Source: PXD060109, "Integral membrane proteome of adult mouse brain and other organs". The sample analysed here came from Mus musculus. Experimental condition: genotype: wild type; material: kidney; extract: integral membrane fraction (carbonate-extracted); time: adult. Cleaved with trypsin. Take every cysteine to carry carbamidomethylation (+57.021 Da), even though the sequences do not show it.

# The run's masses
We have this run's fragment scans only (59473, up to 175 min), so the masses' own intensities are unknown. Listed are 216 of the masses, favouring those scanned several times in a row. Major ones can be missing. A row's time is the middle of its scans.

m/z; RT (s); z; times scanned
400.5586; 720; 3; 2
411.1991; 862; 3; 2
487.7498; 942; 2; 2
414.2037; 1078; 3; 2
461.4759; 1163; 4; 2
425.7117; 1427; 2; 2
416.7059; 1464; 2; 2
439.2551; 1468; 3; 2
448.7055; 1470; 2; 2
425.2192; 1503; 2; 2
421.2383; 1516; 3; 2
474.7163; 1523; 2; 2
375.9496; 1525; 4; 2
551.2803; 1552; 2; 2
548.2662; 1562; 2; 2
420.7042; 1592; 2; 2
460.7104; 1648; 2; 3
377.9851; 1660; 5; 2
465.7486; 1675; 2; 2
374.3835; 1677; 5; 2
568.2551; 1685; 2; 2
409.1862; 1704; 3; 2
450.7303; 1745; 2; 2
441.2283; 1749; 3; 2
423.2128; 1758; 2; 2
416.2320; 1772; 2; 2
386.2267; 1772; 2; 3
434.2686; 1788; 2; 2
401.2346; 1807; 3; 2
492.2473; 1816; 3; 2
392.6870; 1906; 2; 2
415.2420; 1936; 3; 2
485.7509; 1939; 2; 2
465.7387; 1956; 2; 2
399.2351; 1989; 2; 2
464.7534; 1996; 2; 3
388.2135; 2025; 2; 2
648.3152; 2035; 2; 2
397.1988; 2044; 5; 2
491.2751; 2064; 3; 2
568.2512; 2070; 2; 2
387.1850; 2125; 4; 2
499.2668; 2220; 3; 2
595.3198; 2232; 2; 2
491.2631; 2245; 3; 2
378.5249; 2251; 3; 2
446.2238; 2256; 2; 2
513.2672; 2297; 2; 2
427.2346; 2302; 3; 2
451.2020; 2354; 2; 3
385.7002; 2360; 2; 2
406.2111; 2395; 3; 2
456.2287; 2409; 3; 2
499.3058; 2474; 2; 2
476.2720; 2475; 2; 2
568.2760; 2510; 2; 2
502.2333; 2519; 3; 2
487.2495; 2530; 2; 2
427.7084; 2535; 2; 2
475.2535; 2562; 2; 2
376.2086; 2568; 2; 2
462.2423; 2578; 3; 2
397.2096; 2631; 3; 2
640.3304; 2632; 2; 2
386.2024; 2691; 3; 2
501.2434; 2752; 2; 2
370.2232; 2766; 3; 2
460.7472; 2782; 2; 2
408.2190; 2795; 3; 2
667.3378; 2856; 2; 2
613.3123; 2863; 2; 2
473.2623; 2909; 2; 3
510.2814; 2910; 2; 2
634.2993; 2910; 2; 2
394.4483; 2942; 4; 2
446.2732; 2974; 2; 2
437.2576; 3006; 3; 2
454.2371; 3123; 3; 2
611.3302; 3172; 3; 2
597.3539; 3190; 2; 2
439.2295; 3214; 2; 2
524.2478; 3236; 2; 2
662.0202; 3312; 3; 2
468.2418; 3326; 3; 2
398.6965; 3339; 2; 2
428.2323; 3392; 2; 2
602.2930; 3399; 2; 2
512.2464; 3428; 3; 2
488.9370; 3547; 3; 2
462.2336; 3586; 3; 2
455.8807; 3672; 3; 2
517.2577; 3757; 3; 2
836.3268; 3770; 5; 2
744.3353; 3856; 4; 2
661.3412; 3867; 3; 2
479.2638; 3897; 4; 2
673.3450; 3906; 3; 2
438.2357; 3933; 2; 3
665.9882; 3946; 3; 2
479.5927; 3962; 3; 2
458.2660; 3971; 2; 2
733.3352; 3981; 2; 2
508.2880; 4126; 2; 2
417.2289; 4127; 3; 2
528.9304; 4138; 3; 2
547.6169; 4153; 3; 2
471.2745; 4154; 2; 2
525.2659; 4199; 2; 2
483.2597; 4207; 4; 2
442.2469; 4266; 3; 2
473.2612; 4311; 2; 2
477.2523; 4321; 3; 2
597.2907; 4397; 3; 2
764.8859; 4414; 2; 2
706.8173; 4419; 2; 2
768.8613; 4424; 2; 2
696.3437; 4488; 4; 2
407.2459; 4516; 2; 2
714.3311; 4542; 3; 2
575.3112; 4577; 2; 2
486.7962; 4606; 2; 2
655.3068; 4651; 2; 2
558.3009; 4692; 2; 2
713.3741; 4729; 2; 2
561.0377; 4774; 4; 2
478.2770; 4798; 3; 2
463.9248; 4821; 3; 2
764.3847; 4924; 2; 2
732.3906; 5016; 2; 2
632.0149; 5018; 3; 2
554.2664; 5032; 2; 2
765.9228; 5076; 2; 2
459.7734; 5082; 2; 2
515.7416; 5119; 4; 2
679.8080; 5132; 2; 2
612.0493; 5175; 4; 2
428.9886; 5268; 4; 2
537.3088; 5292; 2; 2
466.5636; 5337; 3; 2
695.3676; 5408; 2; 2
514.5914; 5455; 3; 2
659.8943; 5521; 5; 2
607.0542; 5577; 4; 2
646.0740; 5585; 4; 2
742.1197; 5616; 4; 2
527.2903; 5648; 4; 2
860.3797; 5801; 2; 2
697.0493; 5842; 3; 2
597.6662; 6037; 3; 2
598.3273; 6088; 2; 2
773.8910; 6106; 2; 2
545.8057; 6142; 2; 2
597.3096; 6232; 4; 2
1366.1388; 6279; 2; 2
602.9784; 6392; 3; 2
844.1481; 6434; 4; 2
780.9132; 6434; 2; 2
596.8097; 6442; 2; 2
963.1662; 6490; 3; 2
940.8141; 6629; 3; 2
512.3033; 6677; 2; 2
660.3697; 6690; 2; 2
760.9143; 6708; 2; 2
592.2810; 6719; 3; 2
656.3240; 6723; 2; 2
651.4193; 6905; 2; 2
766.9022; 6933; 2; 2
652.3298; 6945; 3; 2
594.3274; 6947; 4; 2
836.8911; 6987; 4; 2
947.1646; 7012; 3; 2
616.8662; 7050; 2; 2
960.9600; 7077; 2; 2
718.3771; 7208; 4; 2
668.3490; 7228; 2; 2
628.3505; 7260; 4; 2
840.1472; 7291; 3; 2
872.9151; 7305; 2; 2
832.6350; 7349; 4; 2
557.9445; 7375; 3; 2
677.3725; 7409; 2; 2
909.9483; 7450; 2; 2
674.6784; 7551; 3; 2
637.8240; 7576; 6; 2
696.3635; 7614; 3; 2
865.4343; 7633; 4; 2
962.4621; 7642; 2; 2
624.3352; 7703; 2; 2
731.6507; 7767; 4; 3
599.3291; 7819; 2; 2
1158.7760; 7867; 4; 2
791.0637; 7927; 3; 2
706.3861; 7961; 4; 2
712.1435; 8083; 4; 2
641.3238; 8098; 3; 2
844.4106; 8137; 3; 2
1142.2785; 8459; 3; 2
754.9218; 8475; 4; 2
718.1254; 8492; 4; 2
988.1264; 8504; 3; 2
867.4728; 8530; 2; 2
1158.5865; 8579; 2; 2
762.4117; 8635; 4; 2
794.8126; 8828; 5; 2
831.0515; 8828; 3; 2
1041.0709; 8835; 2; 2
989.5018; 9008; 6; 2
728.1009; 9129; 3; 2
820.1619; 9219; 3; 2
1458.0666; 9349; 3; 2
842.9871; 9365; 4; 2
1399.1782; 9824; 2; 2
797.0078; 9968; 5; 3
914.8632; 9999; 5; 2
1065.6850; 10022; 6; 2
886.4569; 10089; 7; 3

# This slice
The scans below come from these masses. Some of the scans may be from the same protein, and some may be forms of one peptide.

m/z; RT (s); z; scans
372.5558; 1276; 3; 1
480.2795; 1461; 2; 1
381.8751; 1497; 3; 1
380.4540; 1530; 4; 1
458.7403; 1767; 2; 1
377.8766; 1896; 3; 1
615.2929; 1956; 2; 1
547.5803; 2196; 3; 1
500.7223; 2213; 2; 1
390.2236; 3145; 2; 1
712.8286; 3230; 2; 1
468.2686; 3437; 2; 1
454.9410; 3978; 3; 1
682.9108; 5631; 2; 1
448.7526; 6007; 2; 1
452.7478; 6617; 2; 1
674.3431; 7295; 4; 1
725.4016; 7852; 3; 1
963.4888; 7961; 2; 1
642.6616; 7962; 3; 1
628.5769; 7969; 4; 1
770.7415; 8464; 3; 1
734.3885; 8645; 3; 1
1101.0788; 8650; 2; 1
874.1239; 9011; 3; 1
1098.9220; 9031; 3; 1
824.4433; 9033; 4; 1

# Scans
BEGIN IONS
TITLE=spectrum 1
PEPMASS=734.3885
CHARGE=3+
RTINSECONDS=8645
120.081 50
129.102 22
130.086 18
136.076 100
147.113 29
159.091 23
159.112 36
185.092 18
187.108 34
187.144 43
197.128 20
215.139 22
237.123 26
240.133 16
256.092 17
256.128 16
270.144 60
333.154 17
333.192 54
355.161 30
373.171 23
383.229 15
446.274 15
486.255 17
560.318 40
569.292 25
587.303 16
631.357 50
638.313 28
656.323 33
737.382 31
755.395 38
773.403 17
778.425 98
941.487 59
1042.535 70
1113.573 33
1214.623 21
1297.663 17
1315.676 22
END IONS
Peptide: VSTIDGTVITTATYFANLWK, very high, 99%
Identified fragments: y(1) at 147.113, y(2) at 333.192, y(3) at 446.274, y(4) at 560.318, y(5) at 631.357, y(6) at 778.425, y(7) at 941.487, y(8) at 1042.535, y(9) at 1113.573, y(10) at 1214.623, y(11) at 1315.676, b(2) at 187.108, b(8) at 773.403, y(1)-H2O at 129.102, y(1)-NH3 at 130.086, y(11)-H2O at 1297.663, b(3)-H2O at 270.144, b(4)-H2O at 383.229, b(7)-H2O at 656.323, b(8)-H2O at 755.395, a(2) at 159.112, internal-TI-CO at 187.144, internal-TI-H2O at 197.128, internal-TI at 215.139, internal-FAN at 333.154, internal-DGTV at 373.171, F immonium at 120.081, Y immonium at 136.076, W immonium at 159.091

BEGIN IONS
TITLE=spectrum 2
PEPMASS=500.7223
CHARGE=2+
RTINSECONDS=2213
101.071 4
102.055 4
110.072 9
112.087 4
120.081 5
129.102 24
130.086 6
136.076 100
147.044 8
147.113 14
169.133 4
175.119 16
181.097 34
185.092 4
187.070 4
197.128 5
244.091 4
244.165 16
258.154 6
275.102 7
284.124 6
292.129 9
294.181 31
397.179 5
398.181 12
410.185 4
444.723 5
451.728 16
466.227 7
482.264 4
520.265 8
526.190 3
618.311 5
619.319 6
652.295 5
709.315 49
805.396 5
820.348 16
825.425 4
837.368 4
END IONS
Peptide: YQGGEGDFK, very high, 99%
Identified fragments: y(1) at 147.113, y(2) at 294.181, y(4) at 466.227, y(6) at 652.295, y(7) at 709.315, y(8) at 837.368, b(2) at 292.129, y(1)-H2O at 129.102, y(1)-NH3 at 130.086, y(8)-NH3 at 820.348, y(8)-H2O^2 at 410.185, b(2)-NH3 at 275.102, internal-GE at 187.070, internal-GGE at 244.091, Q immonium at 101.071, E immonium at 102.055, F immonium at 120.081, Y immonium at 136.076

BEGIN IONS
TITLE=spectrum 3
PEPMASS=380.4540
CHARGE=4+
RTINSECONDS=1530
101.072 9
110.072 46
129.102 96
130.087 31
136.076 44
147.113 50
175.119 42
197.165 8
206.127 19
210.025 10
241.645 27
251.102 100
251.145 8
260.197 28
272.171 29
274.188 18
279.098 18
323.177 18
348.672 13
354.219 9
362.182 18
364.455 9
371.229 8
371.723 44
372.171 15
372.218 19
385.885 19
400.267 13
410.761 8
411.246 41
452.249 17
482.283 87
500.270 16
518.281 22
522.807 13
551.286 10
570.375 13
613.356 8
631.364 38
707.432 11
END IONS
Peptide: M(ox)QAQSHLHGIKPR, very high, 99%
Identified fragments: y(1) at 175.119, y(2) at 272.171, y(3) at 400.267, y(5) at 570.375, y(6) at 707.432, y(6)^2 at 354.219, y(7)^2 at 410.761, y(9)^2 at 522.807, precursor-CH4SO^4 at 364.455, Q immonium at 101.072, H immonium at 110.072

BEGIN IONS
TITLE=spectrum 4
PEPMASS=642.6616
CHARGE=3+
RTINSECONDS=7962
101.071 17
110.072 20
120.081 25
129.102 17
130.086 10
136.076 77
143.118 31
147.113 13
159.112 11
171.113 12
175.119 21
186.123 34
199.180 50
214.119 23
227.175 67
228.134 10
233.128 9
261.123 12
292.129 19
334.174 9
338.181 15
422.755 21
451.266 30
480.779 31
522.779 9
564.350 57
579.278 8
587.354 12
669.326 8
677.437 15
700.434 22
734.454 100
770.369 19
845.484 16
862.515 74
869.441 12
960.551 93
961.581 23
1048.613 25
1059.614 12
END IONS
Peptide: NVIINCTELVTYDLMK, high, 90%
Identified fragments: y(1) at 147.113, y(5) at 669.326, y(6) at 770.369, y(7) at 869.441, b(2) at 214.119, y(1)-H2O at 129.102, y(1)-NH3 at 130.086, y(2)-NH3 at 261.123, a(2) at 186.123, Y immonium at 136.076
Probable co-eluting peptide: GLYQGFNVSVQGIIIYR (3+, m/z 643.02): b(2) at 171.113, y(1) at 175.119, b(3) at 334.174, y(2) at 338.181, y(3) at 451.266, y(4) at 564.350, y(5) at 677.437, y(6) at 734.454, y(7) at 862.515, y(8) at 961.581, y(9) at 1048.613

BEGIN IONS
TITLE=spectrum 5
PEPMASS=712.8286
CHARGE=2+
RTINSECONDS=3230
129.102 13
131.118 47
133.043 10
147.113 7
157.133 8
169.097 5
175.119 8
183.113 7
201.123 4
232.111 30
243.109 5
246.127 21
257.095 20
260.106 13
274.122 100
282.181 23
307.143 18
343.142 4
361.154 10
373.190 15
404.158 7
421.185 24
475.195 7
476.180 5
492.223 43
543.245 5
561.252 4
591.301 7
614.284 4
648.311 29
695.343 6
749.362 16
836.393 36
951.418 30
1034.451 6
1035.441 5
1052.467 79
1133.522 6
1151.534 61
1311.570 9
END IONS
Peptide: ICVTDSTGVANCK, very high, 99%
Identified fragments: y(1) at 147.113, y(2) at 307.143, y(3) at 421.185, y(4) at 492.223, y(6) at 648.311, y(7) at 749.362, y(8) at 836.393, y(9) at 951.418, y(10) at 1052.467, y(11) at 1151.534, y(12) at 1311.570, b(2) at 274.122, b(3) at 373.190, y(1)-H2O at 129.102, y(3)-NH3 at 404.158, y(4)-NH3 at 475.195, y(10)-H2O at 1034.451, y(10)-NH3 at 1035.441, y(11)-H2O at 1133.522, a(2) at 246.127, internal-VT-H2O at 183.113, internal-VT at 201.123, internal-CV-CO at 232.111, internal-CV at 260.106, internal-CVT-H2O at 343.142, internal-CVT at 361.154, internal-CVTD at 476.180, C(cam) immonium at 133.043

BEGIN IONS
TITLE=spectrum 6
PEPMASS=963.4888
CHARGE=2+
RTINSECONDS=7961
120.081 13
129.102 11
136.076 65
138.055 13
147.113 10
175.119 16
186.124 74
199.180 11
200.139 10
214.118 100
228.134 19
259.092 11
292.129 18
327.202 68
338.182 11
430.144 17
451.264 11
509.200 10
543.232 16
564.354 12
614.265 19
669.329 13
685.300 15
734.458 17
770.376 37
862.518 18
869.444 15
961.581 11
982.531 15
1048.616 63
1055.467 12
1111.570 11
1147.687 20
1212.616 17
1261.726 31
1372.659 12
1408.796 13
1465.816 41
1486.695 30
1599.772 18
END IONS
Same neutral mass as scan 4, at another charge and at about the same time. The peaks in common include scan 4's b(2), y(1), y(5), y(6) and y(7).
Peptide: NVIINCTELVTYDLMK, very high, 99%
Identified fragments: y(1) at 147.113, y(5) at 669.329, y(6) at 770.376, y(7) at 869.444, y(8) at 982.531, y(9) at 1111.570, y(10) at 1212.616, y(11) at 1372.659, y(12) at 1486.695, y(13) at 1599.772, b(2) at 214.118, b(3) at 327.202, y(1)-H2O at 129.102, a(2) at 186.124, internal-IN-CO at 200.139, internal-IN at 228.134, Y immonium at 136.076
Probable co-eluting peptide: GLYQGFNVSVQGIIIYR (2+, m/z 964.03): y(1) at 175.119, y(2) at 338.182, y(3) at 451.264, y(4) at 564.354, y(6) at 734.458, y(7) at 862.518, y(8) at 961.581, y(9) at 1048.616, y(10) at 1147.687, y(11) at 1261.726, y(12) at 1408.796, y(13) at 1465.816

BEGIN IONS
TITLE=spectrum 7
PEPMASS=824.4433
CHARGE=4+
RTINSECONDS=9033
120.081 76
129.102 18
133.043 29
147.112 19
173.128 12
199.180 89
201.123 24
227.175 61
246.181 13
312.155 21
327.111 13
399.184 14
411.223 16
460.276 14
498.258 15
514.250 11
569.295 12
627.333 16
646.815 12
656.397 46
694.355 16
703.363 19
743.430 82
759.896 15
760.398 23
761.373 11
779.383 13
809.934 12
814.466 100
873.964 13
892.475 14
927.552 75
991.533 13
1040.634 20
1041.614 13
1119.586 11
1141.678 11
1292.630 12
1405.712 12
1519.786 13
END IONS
Peptide: ILADDVPCHLLSALVAGFCTTLLASPVDVVK, high, 90%
Identified fragments: y(1) at 147.112, y(2) at 246.181, y(3)^2 at 173.128, y(4) at 460.276, y(6) at 656.397, y(7) at 743.430, y(8) at 814.466, y(9) at 927.552, y(10) at 1040.634, y(11) at 1141.678, b(2) at 227.175, b(6) at 627.333, b(13) at 1405.712, b(13)^2 at 703.363, b(14)^2 at 759.896, y(1)-H2O at 129.102, b(13)-H2O^2 at 694.355, a(2) at 199.180, internal-LS at 201.123, internal-DVP at 312.155, internal-SPVD at 399.184, internal-PVDV at 411.223, F immonium at 120.081, C(cam) immonium at 133.043, b(14)^2 M+1 at 760.398

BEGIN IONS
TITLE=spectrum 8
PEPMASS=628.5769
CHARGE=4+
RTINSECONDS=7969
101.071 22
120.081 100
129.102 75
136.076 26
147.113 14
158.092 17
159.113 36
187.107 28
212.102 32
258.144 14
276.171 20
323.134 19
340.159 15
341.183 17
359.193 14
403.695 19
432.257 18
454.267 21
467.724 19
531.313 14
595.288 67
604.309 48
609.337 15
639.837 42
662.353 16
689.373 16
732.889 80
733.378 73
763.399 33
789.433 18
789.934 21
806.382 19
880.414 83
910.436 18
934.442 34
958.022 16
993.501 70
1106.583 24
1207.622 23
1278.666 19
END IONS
Peptide: FKGFDPNQISVATLLFEGDREK, very high, 99%
Identified fragments: y(1) at 147.113, y(3) at 432.257, y(5) at 604.309, y(7) at 880.414, y(8) at 993.501, y(9) at 1106.583, y(10) at 1207.622, y(11) at 1278.666, y(11)^2 at 639.837, y(12)^2 at 689.373, y(13)^2 at 732.889, y(14)^2 at 789.433, b(2) at 276.171, b(5) at 595.288, b(7) at 806.382, b(7)^2 at 403.695, b(8) at 934.442, b(8)^2 at 467.724, y(1)-H2O at 129.102, y(2)-H2O at 258.144, b(3)-H2O^2 at 158.092, internal-SV-CO at 159.113, internal-SV at 187.107, internal-PN at 212.102, internal-PNQ at 340.159, internal-SVAT at 359.193, Q immonium at 101.071, F immonium at 120.081, y(14)^2 M+1 at 789.934

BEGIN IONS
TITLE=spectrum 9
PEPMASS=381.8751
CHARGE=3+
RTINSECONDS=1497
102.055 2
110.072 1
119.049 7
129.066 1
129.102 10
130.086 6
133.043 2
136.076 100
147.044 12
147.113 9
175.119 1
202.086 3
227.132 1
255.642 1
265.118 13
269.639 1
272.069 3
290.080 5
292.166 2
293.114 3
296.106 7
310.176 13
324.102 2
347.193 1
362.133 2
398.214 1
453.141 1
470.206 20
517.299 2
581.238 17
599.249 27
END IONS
Peptide: RSPGTGAGLAEK, high, 90%
Identified fragments: y(1) at 147.113, y(3) at 347.193, y(5) at 517.299, b(4) at 398.214, y(1)-H2O at 129.102, y(1)-NH3 at 130.086, b(6)-H2O^2 at 269.639, E immonium at 102.055

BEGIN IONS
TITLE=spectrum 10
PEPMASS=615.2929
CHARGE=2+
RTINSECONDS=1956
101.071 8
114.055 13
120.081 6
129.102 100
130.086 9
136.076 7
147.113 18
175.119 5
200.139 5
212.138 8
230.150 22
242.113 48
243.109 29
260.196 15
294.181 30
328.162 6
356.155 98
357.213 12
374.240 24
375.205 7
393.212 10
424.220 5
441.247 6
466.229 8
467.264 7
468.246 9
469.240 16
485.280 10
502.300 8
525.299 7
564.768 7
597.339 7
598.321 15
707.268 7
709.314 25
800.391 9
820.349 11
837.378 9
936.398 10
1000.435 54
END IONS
Compared with scan 2, this peptide measures about 229.14 Da heavier. Recurring here: that scan's y(1), y(2), y(4), y(7) and y(8).
Peptide: TKYQGGEGDFK, very high, 99%
Identified fragments: y(1) at 147.113, y(2) at 294.181, y(4) at 466.229, y(7) at 709.314, y(8) at 837.378, y(9) at 1000.435, y(10)^2 at 564.768, b(2) at 230.150, b(3) at 393.212, b(9) at 936.398, y(1)-H2O at 129.102, y(1)-NH3 at 130.086, y(8)-NH3 at 820.349, b(2)-H2O at 212.138, b(3)-H2O at 375.205, internal-QGG at 243.109, Q immonium at 101.071, F immonium at 120.081, Y immonium at 136.076

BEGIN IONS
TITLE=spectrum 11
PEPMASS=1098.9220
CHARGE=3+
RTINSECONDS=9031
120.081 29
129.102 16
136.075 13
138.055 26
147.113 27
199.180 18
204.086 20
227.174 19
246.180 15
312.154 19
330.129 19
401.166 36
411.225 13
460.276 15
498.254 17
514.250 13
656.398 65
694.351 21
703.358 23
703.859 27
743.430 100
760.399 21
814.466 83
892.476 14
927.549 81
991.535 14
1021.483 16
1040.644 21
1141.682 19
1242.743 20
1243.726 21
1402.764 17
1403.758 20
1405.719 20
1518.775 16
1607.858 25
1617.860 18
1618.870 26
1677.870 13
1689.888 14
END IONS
The same neutral mass as scan 7, at another charge and at about the same time. The peaks in common include scan 7's y(2), y(4), y(6), y(7), y(8), y(9), y(10) and y(11).
Peptide: ILADDVPCHLLSALVAGFCTTLLASPVDVVK, very high, 99%
Identified fragments: y(1) at 147.113, y(2) at 246.180, y(4) at 460.276, y(6) at 656.398, y(7) at 743.430, y(8) at 814.466, y(9) at 927.549, y(10) at 1040.644, y(11) at 1141.682, y(12) at 1242.743, y(13) at 1402.764, y(16) at 1677.870, b(2) at 227.174, b(9) at 1021.483, b(13) at 1405.719, b(13)^2 at 703.358, b(14) at 1518.775, b(15) at 1617.860, y(1)-H2O at 129.102, b(13)-H2O^2 at 694.351, a(2) at 199.180, internal-DVP at 312.154, internal-DDV at 330.129, internal-ADDV at 401.166, internal-PVDV at 411.225, F immonium at 120.081, b(13)^2 M+1 at 703.859, y(13) M+1 at 1403.758, b(15) M+1 at 1618.870

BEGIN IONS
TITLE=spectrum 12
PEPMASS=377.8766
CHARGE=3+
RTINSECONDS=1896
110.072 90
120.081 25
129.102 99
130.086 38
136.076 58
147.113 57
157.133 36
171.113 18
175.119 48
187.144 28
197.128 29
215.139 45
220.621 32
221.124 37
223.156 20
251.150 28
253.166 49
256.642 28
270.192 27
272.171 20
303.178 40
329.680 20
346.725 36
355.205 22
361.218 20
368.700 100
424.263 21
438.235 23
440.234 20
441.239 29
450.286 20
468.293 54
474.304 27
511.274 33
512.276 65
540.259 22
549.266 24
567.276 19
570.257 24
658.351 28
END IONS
Peptide: IRPTPEYQK, very high, 99%
Identified fragments: y(1) at 147.113, y(3) at 438.235, y(4) at 567.276, b(2) at 270.192, b(4) at 468.293, y(1)-H2O at 129.102, y(1)-NH3 at 130.086, y(4)-H2O at 549.266, b(2)-NH3 at 253.166, b(3)-H2O^2 at 175.119, b(4)-H2O at 450.286, Y immonium at 136.076

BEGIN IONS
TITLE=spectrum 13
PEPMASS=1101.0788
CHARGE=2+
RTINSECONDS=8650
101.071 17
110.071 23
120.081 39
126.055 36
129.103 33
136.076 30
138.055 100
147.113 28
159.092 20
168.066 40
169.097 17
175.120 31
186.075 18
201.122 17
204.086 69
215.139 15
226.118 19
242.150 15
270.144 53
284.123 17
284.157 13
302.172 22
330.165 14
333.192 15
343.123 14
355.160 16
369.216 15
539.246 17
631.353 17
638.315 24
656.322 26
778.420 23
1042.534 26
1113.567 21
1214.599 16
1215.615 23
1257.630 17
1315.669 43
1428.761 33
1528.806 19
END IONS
The same neutral mass as scan 1, in a different charge state and at about the same time. The peaks in common include that scan's y(1), y(2), y(5), y(6), y(8), y(9), y(10) and y(11).
Peptide: VSTIDGTVITTATYFANLWK, high, 90%
Identified fragments: y(1) at 147.113, y(2) at 333.192, y(5) at 631.353, y(6) at 778.420, y(8) at 1042.534, y(9) at 1113.567, y(10) at 1214.599, y(11) at 1315.669, y(12) at 1428.761, y(1)-H2O at 129.103, b(2)-H2O at 169.097, b(3)-H2O at 270.144, b(7)-H2O at 656.322, internal-STI at 302.172, internal-TID at 330.165, F immonium at 120.081, Y immonium at 136.076, W immonium at 159.092

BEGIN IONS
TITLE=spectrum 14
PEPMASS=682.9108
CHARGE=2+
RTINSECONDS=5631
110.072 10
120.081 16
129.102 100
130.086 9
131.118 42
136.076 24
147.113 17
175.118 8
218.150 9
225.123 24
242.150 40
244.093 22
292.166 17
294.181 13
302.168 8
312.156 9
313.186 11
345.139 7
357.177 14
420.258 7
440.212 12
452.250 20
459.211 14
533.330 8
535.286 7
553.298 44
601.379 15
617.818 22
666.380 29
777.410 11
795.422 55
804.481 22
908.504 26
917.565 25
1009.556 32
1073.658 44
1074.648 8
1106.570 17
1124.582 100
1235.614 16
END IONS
Peptide: YKGVLGTITTLAK, very high, 99%
Identified fragments: y(1) at 147.113, y(2) at 218.150, y(5) at 533.330, y(8) at 804.481, y(9) at 917.565, y(11) at 1073.658, y(12)^2 at 601.379, b(2) at 292.166, y(1)-H2O at 129.102, y(1)-NH3 at 130.086, Y immonium at 136.076
Probable co-eluting peptide: IQDTIEITGTFK (2+, m/z 683.37): b(2) at 242.150, y(2) at 294.181, b(3) at 357.177, y(4) at 452.250, y(5) at 553.298, y(6) at 666.380, y(7) at 795.422, y(8) at 908.504, y(9) at 1009.556, y(10) at 1124.582

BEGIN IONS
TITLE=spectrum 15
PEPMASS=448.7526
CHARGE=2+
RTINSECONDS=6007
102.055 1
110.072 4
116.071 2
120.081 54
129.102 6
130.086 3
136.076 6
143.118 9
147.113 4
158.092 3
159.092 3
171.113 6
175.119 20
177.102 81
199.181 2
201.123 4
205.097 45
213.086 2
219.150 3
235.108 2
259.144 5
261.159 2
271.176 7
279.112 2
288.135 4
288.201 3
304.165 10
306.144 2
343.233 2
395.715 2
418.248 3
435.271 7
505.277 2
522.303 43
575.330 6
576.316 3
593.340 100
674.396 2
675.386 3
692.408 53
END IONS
Peptide: GFVASFLR, very high, 99%
Identified fragments: y(1) at 175.119, y(2) at 288.201, y(3) at 435.271, y(4) at 522.303, y(5) at 593.340, y(6) at 692.408, b(2) at 205.097, b(3) at 304.165, y(1)-NH3 at 158.092, y(2)-NH3 at 271.176, y(3)-NH3 at 418.248, y(4)-NH3 at 505.277, y(5)-H2O at 575.330, y(5)-NH3 at 576.316, y(6)-H2O at 674.396, y(6)-NH3 at 675.386, a(2) at 177.102, internal-VA-CO at 143.118, internal-VA at 171.113, internal-SF at 235.108, internal-FL at 261.159, internal-ASF-H2O at 288.135, internal-ASF at 306.144, F immonium at 120.081

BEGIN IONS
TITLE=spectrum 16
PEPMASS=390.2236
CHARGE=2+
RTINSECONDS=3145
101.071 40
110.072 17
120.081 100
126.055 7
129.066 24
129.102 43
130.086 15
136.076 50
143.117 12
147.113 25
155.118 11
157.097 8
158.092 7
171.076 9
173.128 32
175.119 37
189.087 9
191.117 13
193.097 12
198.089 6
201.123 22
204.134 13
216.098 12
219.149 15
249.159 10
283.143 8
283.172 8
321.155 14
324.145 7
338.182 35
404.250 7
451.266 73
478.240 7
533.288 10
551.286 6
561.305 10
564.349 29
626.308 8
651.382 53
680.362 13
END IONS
Peptide: GASLIYR, high, 85%; GASLLYR, very low, 10%
Identified fragments (first sequence): y(1) at 175.119, y(2) at 338.182, y(3) at 451.266, y(4) at 564.349, y(5) at 651.382, b(2) at 129.066, b(3) at 216.098, y(1)-NH3 at 158.092, y(2)-NH3 at 321.155, b(3)-H2O at 198.089, a(2) at 101.071, internal-SL-CO at 173.128, internal-SL at 201.123, Y immonium at 136.076

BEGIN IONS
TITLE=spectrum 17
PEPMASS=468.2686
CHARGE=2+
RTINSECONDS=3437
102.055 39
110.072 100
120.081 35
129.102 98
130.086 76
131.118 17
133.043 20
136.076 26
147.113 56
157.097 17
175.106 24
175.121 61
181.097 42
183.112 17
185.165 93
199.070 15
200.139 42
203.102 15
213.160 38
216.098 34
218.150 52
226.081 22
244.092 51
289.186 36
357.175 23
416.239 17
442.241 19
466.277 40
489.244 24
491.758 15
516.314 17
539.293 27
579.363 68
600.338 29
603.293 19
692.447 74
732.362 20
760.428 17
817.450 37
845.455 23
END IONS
Peptide: (fo)-GASLIYRK, low, 45%; (fo)-GASLLYRK, low, 45%
Identified fragments (first sequence): y(1) at 147.113, y(3) at 466.277, y(4) at 579.363, y(5) at 692.447, b(3) at 244.092, b(4) at 357.175, y(1)-H2O at 129.102, y(1)-NH3 at 130.086, b(3)-H2O at 226.081, a(3) at 216.098, Y immonium at 136.076

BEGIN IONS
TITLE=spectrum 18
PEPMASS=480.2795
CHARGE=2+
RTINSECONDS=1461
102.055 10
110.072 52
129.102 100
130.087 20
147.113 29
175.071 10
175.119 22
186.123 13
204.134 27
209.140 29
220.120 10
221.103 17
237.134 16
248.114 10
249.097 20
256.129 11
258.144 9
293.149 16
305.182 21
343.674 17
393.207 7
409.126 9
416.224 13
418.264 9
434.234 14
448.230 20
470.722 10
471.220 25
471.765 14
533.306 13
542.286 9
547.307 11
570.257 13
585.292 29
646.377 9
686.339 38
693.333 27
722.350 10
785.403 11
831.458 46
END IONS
Peptide: KGQVELTGK, very high, 99%
Identified fragments: y(1) at 147.113, y(2) at 204.134, y(3) at 305.182, y(4) at 418.264, y(5) at 547.307, y(6) at 646.377, y(8) at 831.458, b(2) at 186.123, b(5) at 542.286, y(1)-H2O at 129.102, y(1)-NH3 at 130.087, precursor-NH3^2 at 471.765, E immonium at 102.055

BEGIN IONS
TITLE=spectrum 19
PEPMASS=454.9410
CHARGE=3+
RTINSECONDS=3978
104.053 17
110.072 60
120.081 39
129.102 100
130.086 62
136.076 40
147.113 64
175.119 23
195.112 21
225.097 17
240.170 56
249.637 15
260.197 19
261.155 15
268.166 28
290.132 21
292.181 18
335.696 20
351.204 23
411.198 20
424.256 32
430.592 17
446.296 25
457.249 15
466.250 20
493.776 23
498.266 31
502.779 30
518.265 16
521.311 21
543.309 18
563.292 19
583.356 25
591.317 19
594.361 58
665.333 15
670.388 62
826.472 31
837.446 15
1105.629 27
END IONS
Peptide: no confident match

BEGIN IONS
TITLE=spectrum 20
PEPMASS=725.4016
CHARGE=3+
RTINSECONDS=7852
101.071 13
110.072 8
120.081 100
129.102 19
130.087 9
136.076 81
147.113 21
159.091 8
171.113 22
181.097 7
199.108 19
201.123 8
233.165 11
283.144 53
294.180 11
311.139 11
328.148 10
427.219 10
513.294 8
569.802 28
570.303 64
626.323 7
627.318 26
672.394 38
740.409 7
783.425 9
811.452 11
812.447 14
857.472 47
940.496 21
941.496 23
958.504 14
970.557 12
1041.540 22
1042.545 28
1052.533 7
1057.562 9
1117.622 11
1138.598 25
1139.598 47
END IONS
Peptide: ISAGLMTGGVAVFIGQPTEVVK, high, 90%
Identified fragments: y(1) at 147.113, y(6) at 672.394, y(8) at 857.472, y(9) at 970.557, y(10) at 1117.622, b(2) at 201.123, b(11) at 958.504, b(12) at 1057.562, y(1)-H2O at 129.102, y(1)-NH3 at 130.087, y(7)-NH3 at 783.425, b(11)-H2O at 940.496, internal-PTE at 328.148, internal-PTEV at 427.219, Q immonium at 101.071, F immonium at 120.081, b(11)-H2O M+1 at 941.496

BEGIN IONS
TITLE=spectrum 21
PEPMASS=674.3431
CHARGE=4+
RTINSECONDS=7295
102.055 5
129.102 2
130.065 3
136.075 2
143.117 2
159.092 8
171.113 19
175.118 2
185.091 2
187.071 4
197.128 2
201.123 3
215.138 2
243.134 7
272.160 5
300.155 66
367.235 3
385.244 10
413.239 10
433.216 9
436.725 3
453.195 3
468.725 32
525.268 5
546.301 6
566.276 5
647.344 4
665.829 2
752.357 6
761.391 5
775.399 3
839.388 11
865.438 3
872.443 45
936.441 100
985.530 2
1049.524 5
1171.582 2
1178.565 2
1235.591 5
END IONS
Peptide: unidentified
Some peaks fit a peptide that may have been co-isolated: LGELPSWIM(ox)MR (2+, m/z 674.84): b(2) at 171.113, y(1) at 175.118, b(3) at 300.155, b(4) at 413.239, y(3) at 453.195, y(4) at 566.276, y(5) at 752.357, y(6) at 839.388, y(7) at 936.441, y(8) at 1049.524, y(9) at 1178.565, y(10) at 1235.591

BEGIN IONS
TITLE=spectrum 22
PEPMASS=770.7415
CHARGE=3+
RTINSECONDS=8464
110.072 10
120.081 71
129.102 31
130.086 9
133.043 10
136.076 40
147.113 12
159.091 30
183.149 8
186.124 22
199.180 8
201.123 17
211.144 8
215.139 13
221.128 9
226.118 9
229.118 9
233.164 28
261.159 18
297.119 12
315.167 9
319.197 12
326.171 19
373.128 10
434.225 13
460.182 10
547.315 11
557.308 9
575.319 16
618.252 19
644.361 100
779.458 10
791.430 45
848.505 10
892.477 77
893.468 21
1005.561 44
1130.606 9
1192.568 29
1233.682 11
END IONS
Peptide: IFSAGVSACLADIITFPLDTAK, very high, 99%
Identified fragments: y(1) at 147.113, y(3) at 319.197, y(4) at 434.225, y(6) at 644.361, y(7) at 791.430, y(8) at 892.477, y(9) at 1005.561, y(11) at 1233.682, b(2) at 261.159, b(6) at 575.319, b(12) at 1192.568, y(1)-H2O at 129.102, y(1)-NH3 at 130.086, y(2)-NH3 at 201.123, b(6)-H2O at 557.308, a(2) at 233.164, internal-PL-CO at 183.149, internal-PL at 211.144, internal-IT at 215.139, internal-DI at 229.118, internal-SAGV at 315.167, internal-PLD at 326.171, F immonium at 120.081, C(cam) immonium at 133.043

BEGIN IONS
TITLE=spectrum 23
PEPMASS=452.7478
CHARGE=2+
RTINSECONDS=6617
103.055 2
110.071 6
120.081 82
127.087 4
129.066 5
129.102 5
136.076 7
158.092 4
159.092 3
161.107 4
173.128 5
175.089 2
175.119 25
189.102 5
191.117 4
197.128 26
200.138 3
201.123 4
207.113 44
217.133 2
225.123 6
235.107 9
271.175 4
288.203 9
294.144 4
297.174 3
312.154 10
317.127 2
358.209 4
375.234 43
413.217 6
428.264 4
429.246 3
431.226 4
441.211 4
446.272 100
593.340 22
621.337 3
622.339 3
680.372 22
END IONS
Peptide: (pyro)-QISFASLR, very high, 99%
Identified fragments: y(1) at 175.119, y(2) at 288.203, y(3) at 375.234, y(4) at 446.272, y(5) at 593.340, y(5)^2 at 297.174, y(6) at 680.372, b(2) at 225.123, b(3) at 312.154, y(1)-NH3 at 158.092, y(2)-NH3 at 271.175, y(3)-NH3 at 358.209, y(4)-H2O at 428.264, y(4)-NH3 at 429.246, b(2)-H2O at 207.113, b(3)-H2O at 294.144, b(4)-H2O at 441.211, a(2) at 197.128, internal-IS-CO at 173.128, internal-IS at 201.123, internal-SF at 235.107, F immonium at 120.081

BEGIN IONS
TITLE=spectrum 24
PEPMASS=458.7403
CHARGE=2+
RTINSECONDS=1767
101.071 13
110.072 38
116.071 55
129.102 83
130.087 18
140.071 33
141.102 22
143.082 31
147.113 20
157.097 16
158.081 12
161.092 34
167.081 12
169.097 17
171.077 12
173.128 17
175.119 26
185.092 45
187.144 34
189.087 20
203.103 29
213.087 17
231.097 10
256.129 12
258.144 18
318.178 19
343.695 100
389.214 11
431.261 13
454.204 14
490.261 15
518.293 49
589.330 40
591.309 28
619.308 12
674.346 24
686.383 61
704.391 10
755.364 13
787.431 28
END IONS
Peptide: ETPASLGNK, very high, 99%
Identified fragments: y(1) at 147.113, y(3) at 318.178, y(4) at 431.261, y(5) at 518.293, y(6) at 589.330, y(7) at 686.383, y(7)^2 at 343.695, y(8) at 787.431, b(2) at 231.097, y(1)-H2O at 129.102, y(1)-NH3 at 130.087, b(2)-H2O at 213.087, a(2) at 203.103, internal-PAS at 256.129, internal-SLG at 258.144

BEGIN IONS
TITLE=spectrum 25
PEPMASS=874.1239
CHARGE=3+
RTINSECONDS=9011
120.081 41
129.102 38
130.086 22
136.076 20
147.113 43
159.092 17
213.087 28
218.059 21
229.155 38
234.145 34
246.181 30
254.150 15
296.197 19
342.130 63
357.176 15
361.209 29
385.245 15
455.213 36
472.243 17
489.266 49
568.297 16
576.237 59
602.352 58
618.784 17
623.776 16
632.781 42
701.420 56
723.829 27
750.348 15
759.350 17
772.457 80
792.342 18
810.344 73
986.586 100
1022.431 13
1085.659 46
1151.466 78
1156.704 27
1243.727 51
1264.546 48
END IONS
Peptide: GCFKDTTPDELLSAVLTAVLQDVK, very high, 99%
Identified fragments: y(1) at 147.113, y(2) at 246.181, y(3) at 361.209, y(4) at 489.266, y(5) at 602.352, y(6) at 701.420, y(7) at 772.457, y(9) at 986.586, y(10) at 1085.659, y(11) at 1156.704, y(12) at 1243.727, b(2) at 218.059, b(7) at 810.344, b(9) at 1022.431, b(10) at 1151.466, b(10)^2 at 576.237, b(11) at 1264.546, b(11)^2 at 632.781, y(1)-H2O at 129.102, y(1)-NH3 at 130.086, y(2)-NH3 at 229.155, y(4)-NH3 at 472.243, b(7)-H2O at 792.342, b(11)-H2O^2 at 623.776, b(13)-H2O^2 at 723.829, b(14)-H2O^2 at 759.350, internal-PD at 213.087, internal-PDE at 342.130, internal-LQD at 357.176, internal-LLSA at 385.245, internal-PDEL at 455.213, internal-PDELL at 568.297, F immonium at 120.081

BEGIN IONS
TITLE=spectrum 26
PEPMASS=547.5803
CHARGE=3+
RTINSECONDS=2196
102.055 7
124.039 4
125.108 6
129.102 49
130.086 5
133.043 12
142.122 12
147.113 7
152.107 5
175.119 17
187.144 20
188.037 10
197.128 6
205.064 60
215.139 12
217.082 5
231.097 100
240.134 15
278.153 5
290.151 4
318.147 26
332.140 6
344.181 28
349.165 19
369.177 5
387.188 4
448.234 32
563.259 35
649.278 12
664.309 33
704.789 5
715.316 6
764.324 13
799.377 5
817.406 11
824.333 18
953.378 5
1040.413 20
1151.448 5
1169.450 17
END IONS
Peptide: not identified

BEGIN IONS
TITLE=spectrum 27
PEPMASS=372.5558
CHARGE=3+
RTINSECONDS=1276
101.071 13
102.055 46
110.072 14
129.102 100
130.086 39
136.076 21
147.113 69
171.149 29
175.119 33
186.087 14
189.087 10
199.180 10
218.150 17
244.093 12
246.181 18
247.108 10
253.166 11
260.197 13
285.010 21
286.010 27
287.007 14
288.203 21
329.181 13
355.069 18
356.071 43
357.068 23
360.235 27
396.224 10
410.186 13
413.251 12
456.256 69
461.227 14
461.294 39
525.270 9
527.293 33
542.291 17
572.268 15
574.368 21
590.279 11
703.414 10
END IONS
Relative to scan 18, this peptide measures about 156.10 Da heavier. Recurring here: that scan's b(5). Shifted by that mass: scan 18's y(2) to 360.235 (y(3) here), y(4) to 574.368 (y(5) here), y(5) to 703.414 (y(6) here).
Peptide: KGQVELTGKR, high, 90%
Identified fragments: y(1) at 175.119, y(3) at 360.235, y(5) at 574.368, y(6) at 703.414, b(4) at 413.251, b(5) at 542.291, b(4)-NH3 at 396.224, b(5)-NH3 at 525.270, Q immonium at 101.071, E immonium at 102.055

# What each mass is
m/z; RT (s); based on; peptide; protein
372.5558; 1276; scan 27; KGQVELTGKR; Agps
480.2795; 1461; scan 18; KGQVELTGK; Agps
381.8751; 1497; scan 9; RSPGTGAGLAEK; Gjb1
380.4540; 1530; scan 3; M(ox)QAQSHLHGIKPR; Ucp1
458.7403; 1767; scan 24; ETPASLGNK; Ucp1
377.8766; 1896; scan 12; IRPTPEYQK; Agps
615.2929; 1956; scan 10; TKYQGGEGDFK; Cldn10
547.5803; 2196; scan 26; unknown; -
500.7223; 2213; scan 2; YQGGEGDFK; Cldn10
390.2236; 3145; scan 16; GASLIYR; Reep3 (or a close relative)
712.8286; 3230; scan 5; ICVTDSTGVANCK; Cldn10
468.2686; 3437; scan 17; (fo)-GASLIYRK (I or L uncertain); Reep3 (or a close relative)
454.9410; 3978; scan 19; unknown; -
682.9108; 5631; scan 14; YKGVLGTITTLAK; Ucp1
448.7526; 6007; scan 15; GFVASFLR; Ucp1
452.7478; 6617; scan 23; (pyro)-QISFASLR; Ucp1
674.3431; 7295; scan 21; unknown; -
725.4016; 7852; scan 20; ISAGLMTGGVAVFIGQPTEVVK; Ucp1
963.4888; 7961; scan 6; NVIINCTELVTYDLMK; Ucp1
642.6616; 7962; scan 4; NVIINCTELVTYDLMK; Ucp1
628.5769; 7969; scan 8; FKGFDPNQISVATLLFEGDREK; Agps
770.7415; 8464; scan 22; IFSAGVSACLADIITFPLDTAK; Ucp1
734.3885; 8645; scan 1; VSTIDGTVITTATYFANLWK; Cldn10
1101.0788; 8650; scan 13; VSTIDGTVITTATYFANLWK; Cldn10
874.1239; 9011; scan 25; GCFKDTTPDELLSAVLTAVLQDVK; Acaa1b
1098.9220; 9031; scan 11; ILADDVPCHLLSALVAGFCTTLLASPVDVVK; Ucp1
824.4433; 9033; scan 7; ILADDVPCHLLSALVAGFCTTLLASPVDVVK; Ucp1

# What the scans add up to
- Scans 1, 2, 5, 10 and 13: 4 peptides of Claudin-10 (Cldn10, Q9Z0S6). These scans cover residues 32-64 and 207-217 of its 231 residues.
- Scans 3, 4, 6, 7, 11, 14, 15, 20, 22, 23 and 24: 9 peptides of Mitochondrial brown fat uncoupling protein 1 (Ucp1, P12242). These scans cover residues 17-38, 55-67, 85-92, 108-138, 141-153, 184-199, 207-237 and 270-277 of its 307 residues.
- Scans 8, 12, 18 and 27: 4 peptides of Alkyldihydroxyacetonephosphate synthase, peroxisomal (Agps, Q8C0I1). These scans cover residues 95-104, 368-376 and 442-463 of its 645 residues.
- Scans 16 and 17: 2 peptides of Receptor expression-enhancing protein 3 (Reep3, Q99KK1). These scans cover residues 83-90 of its 254 residues. Each could also come from a close relative.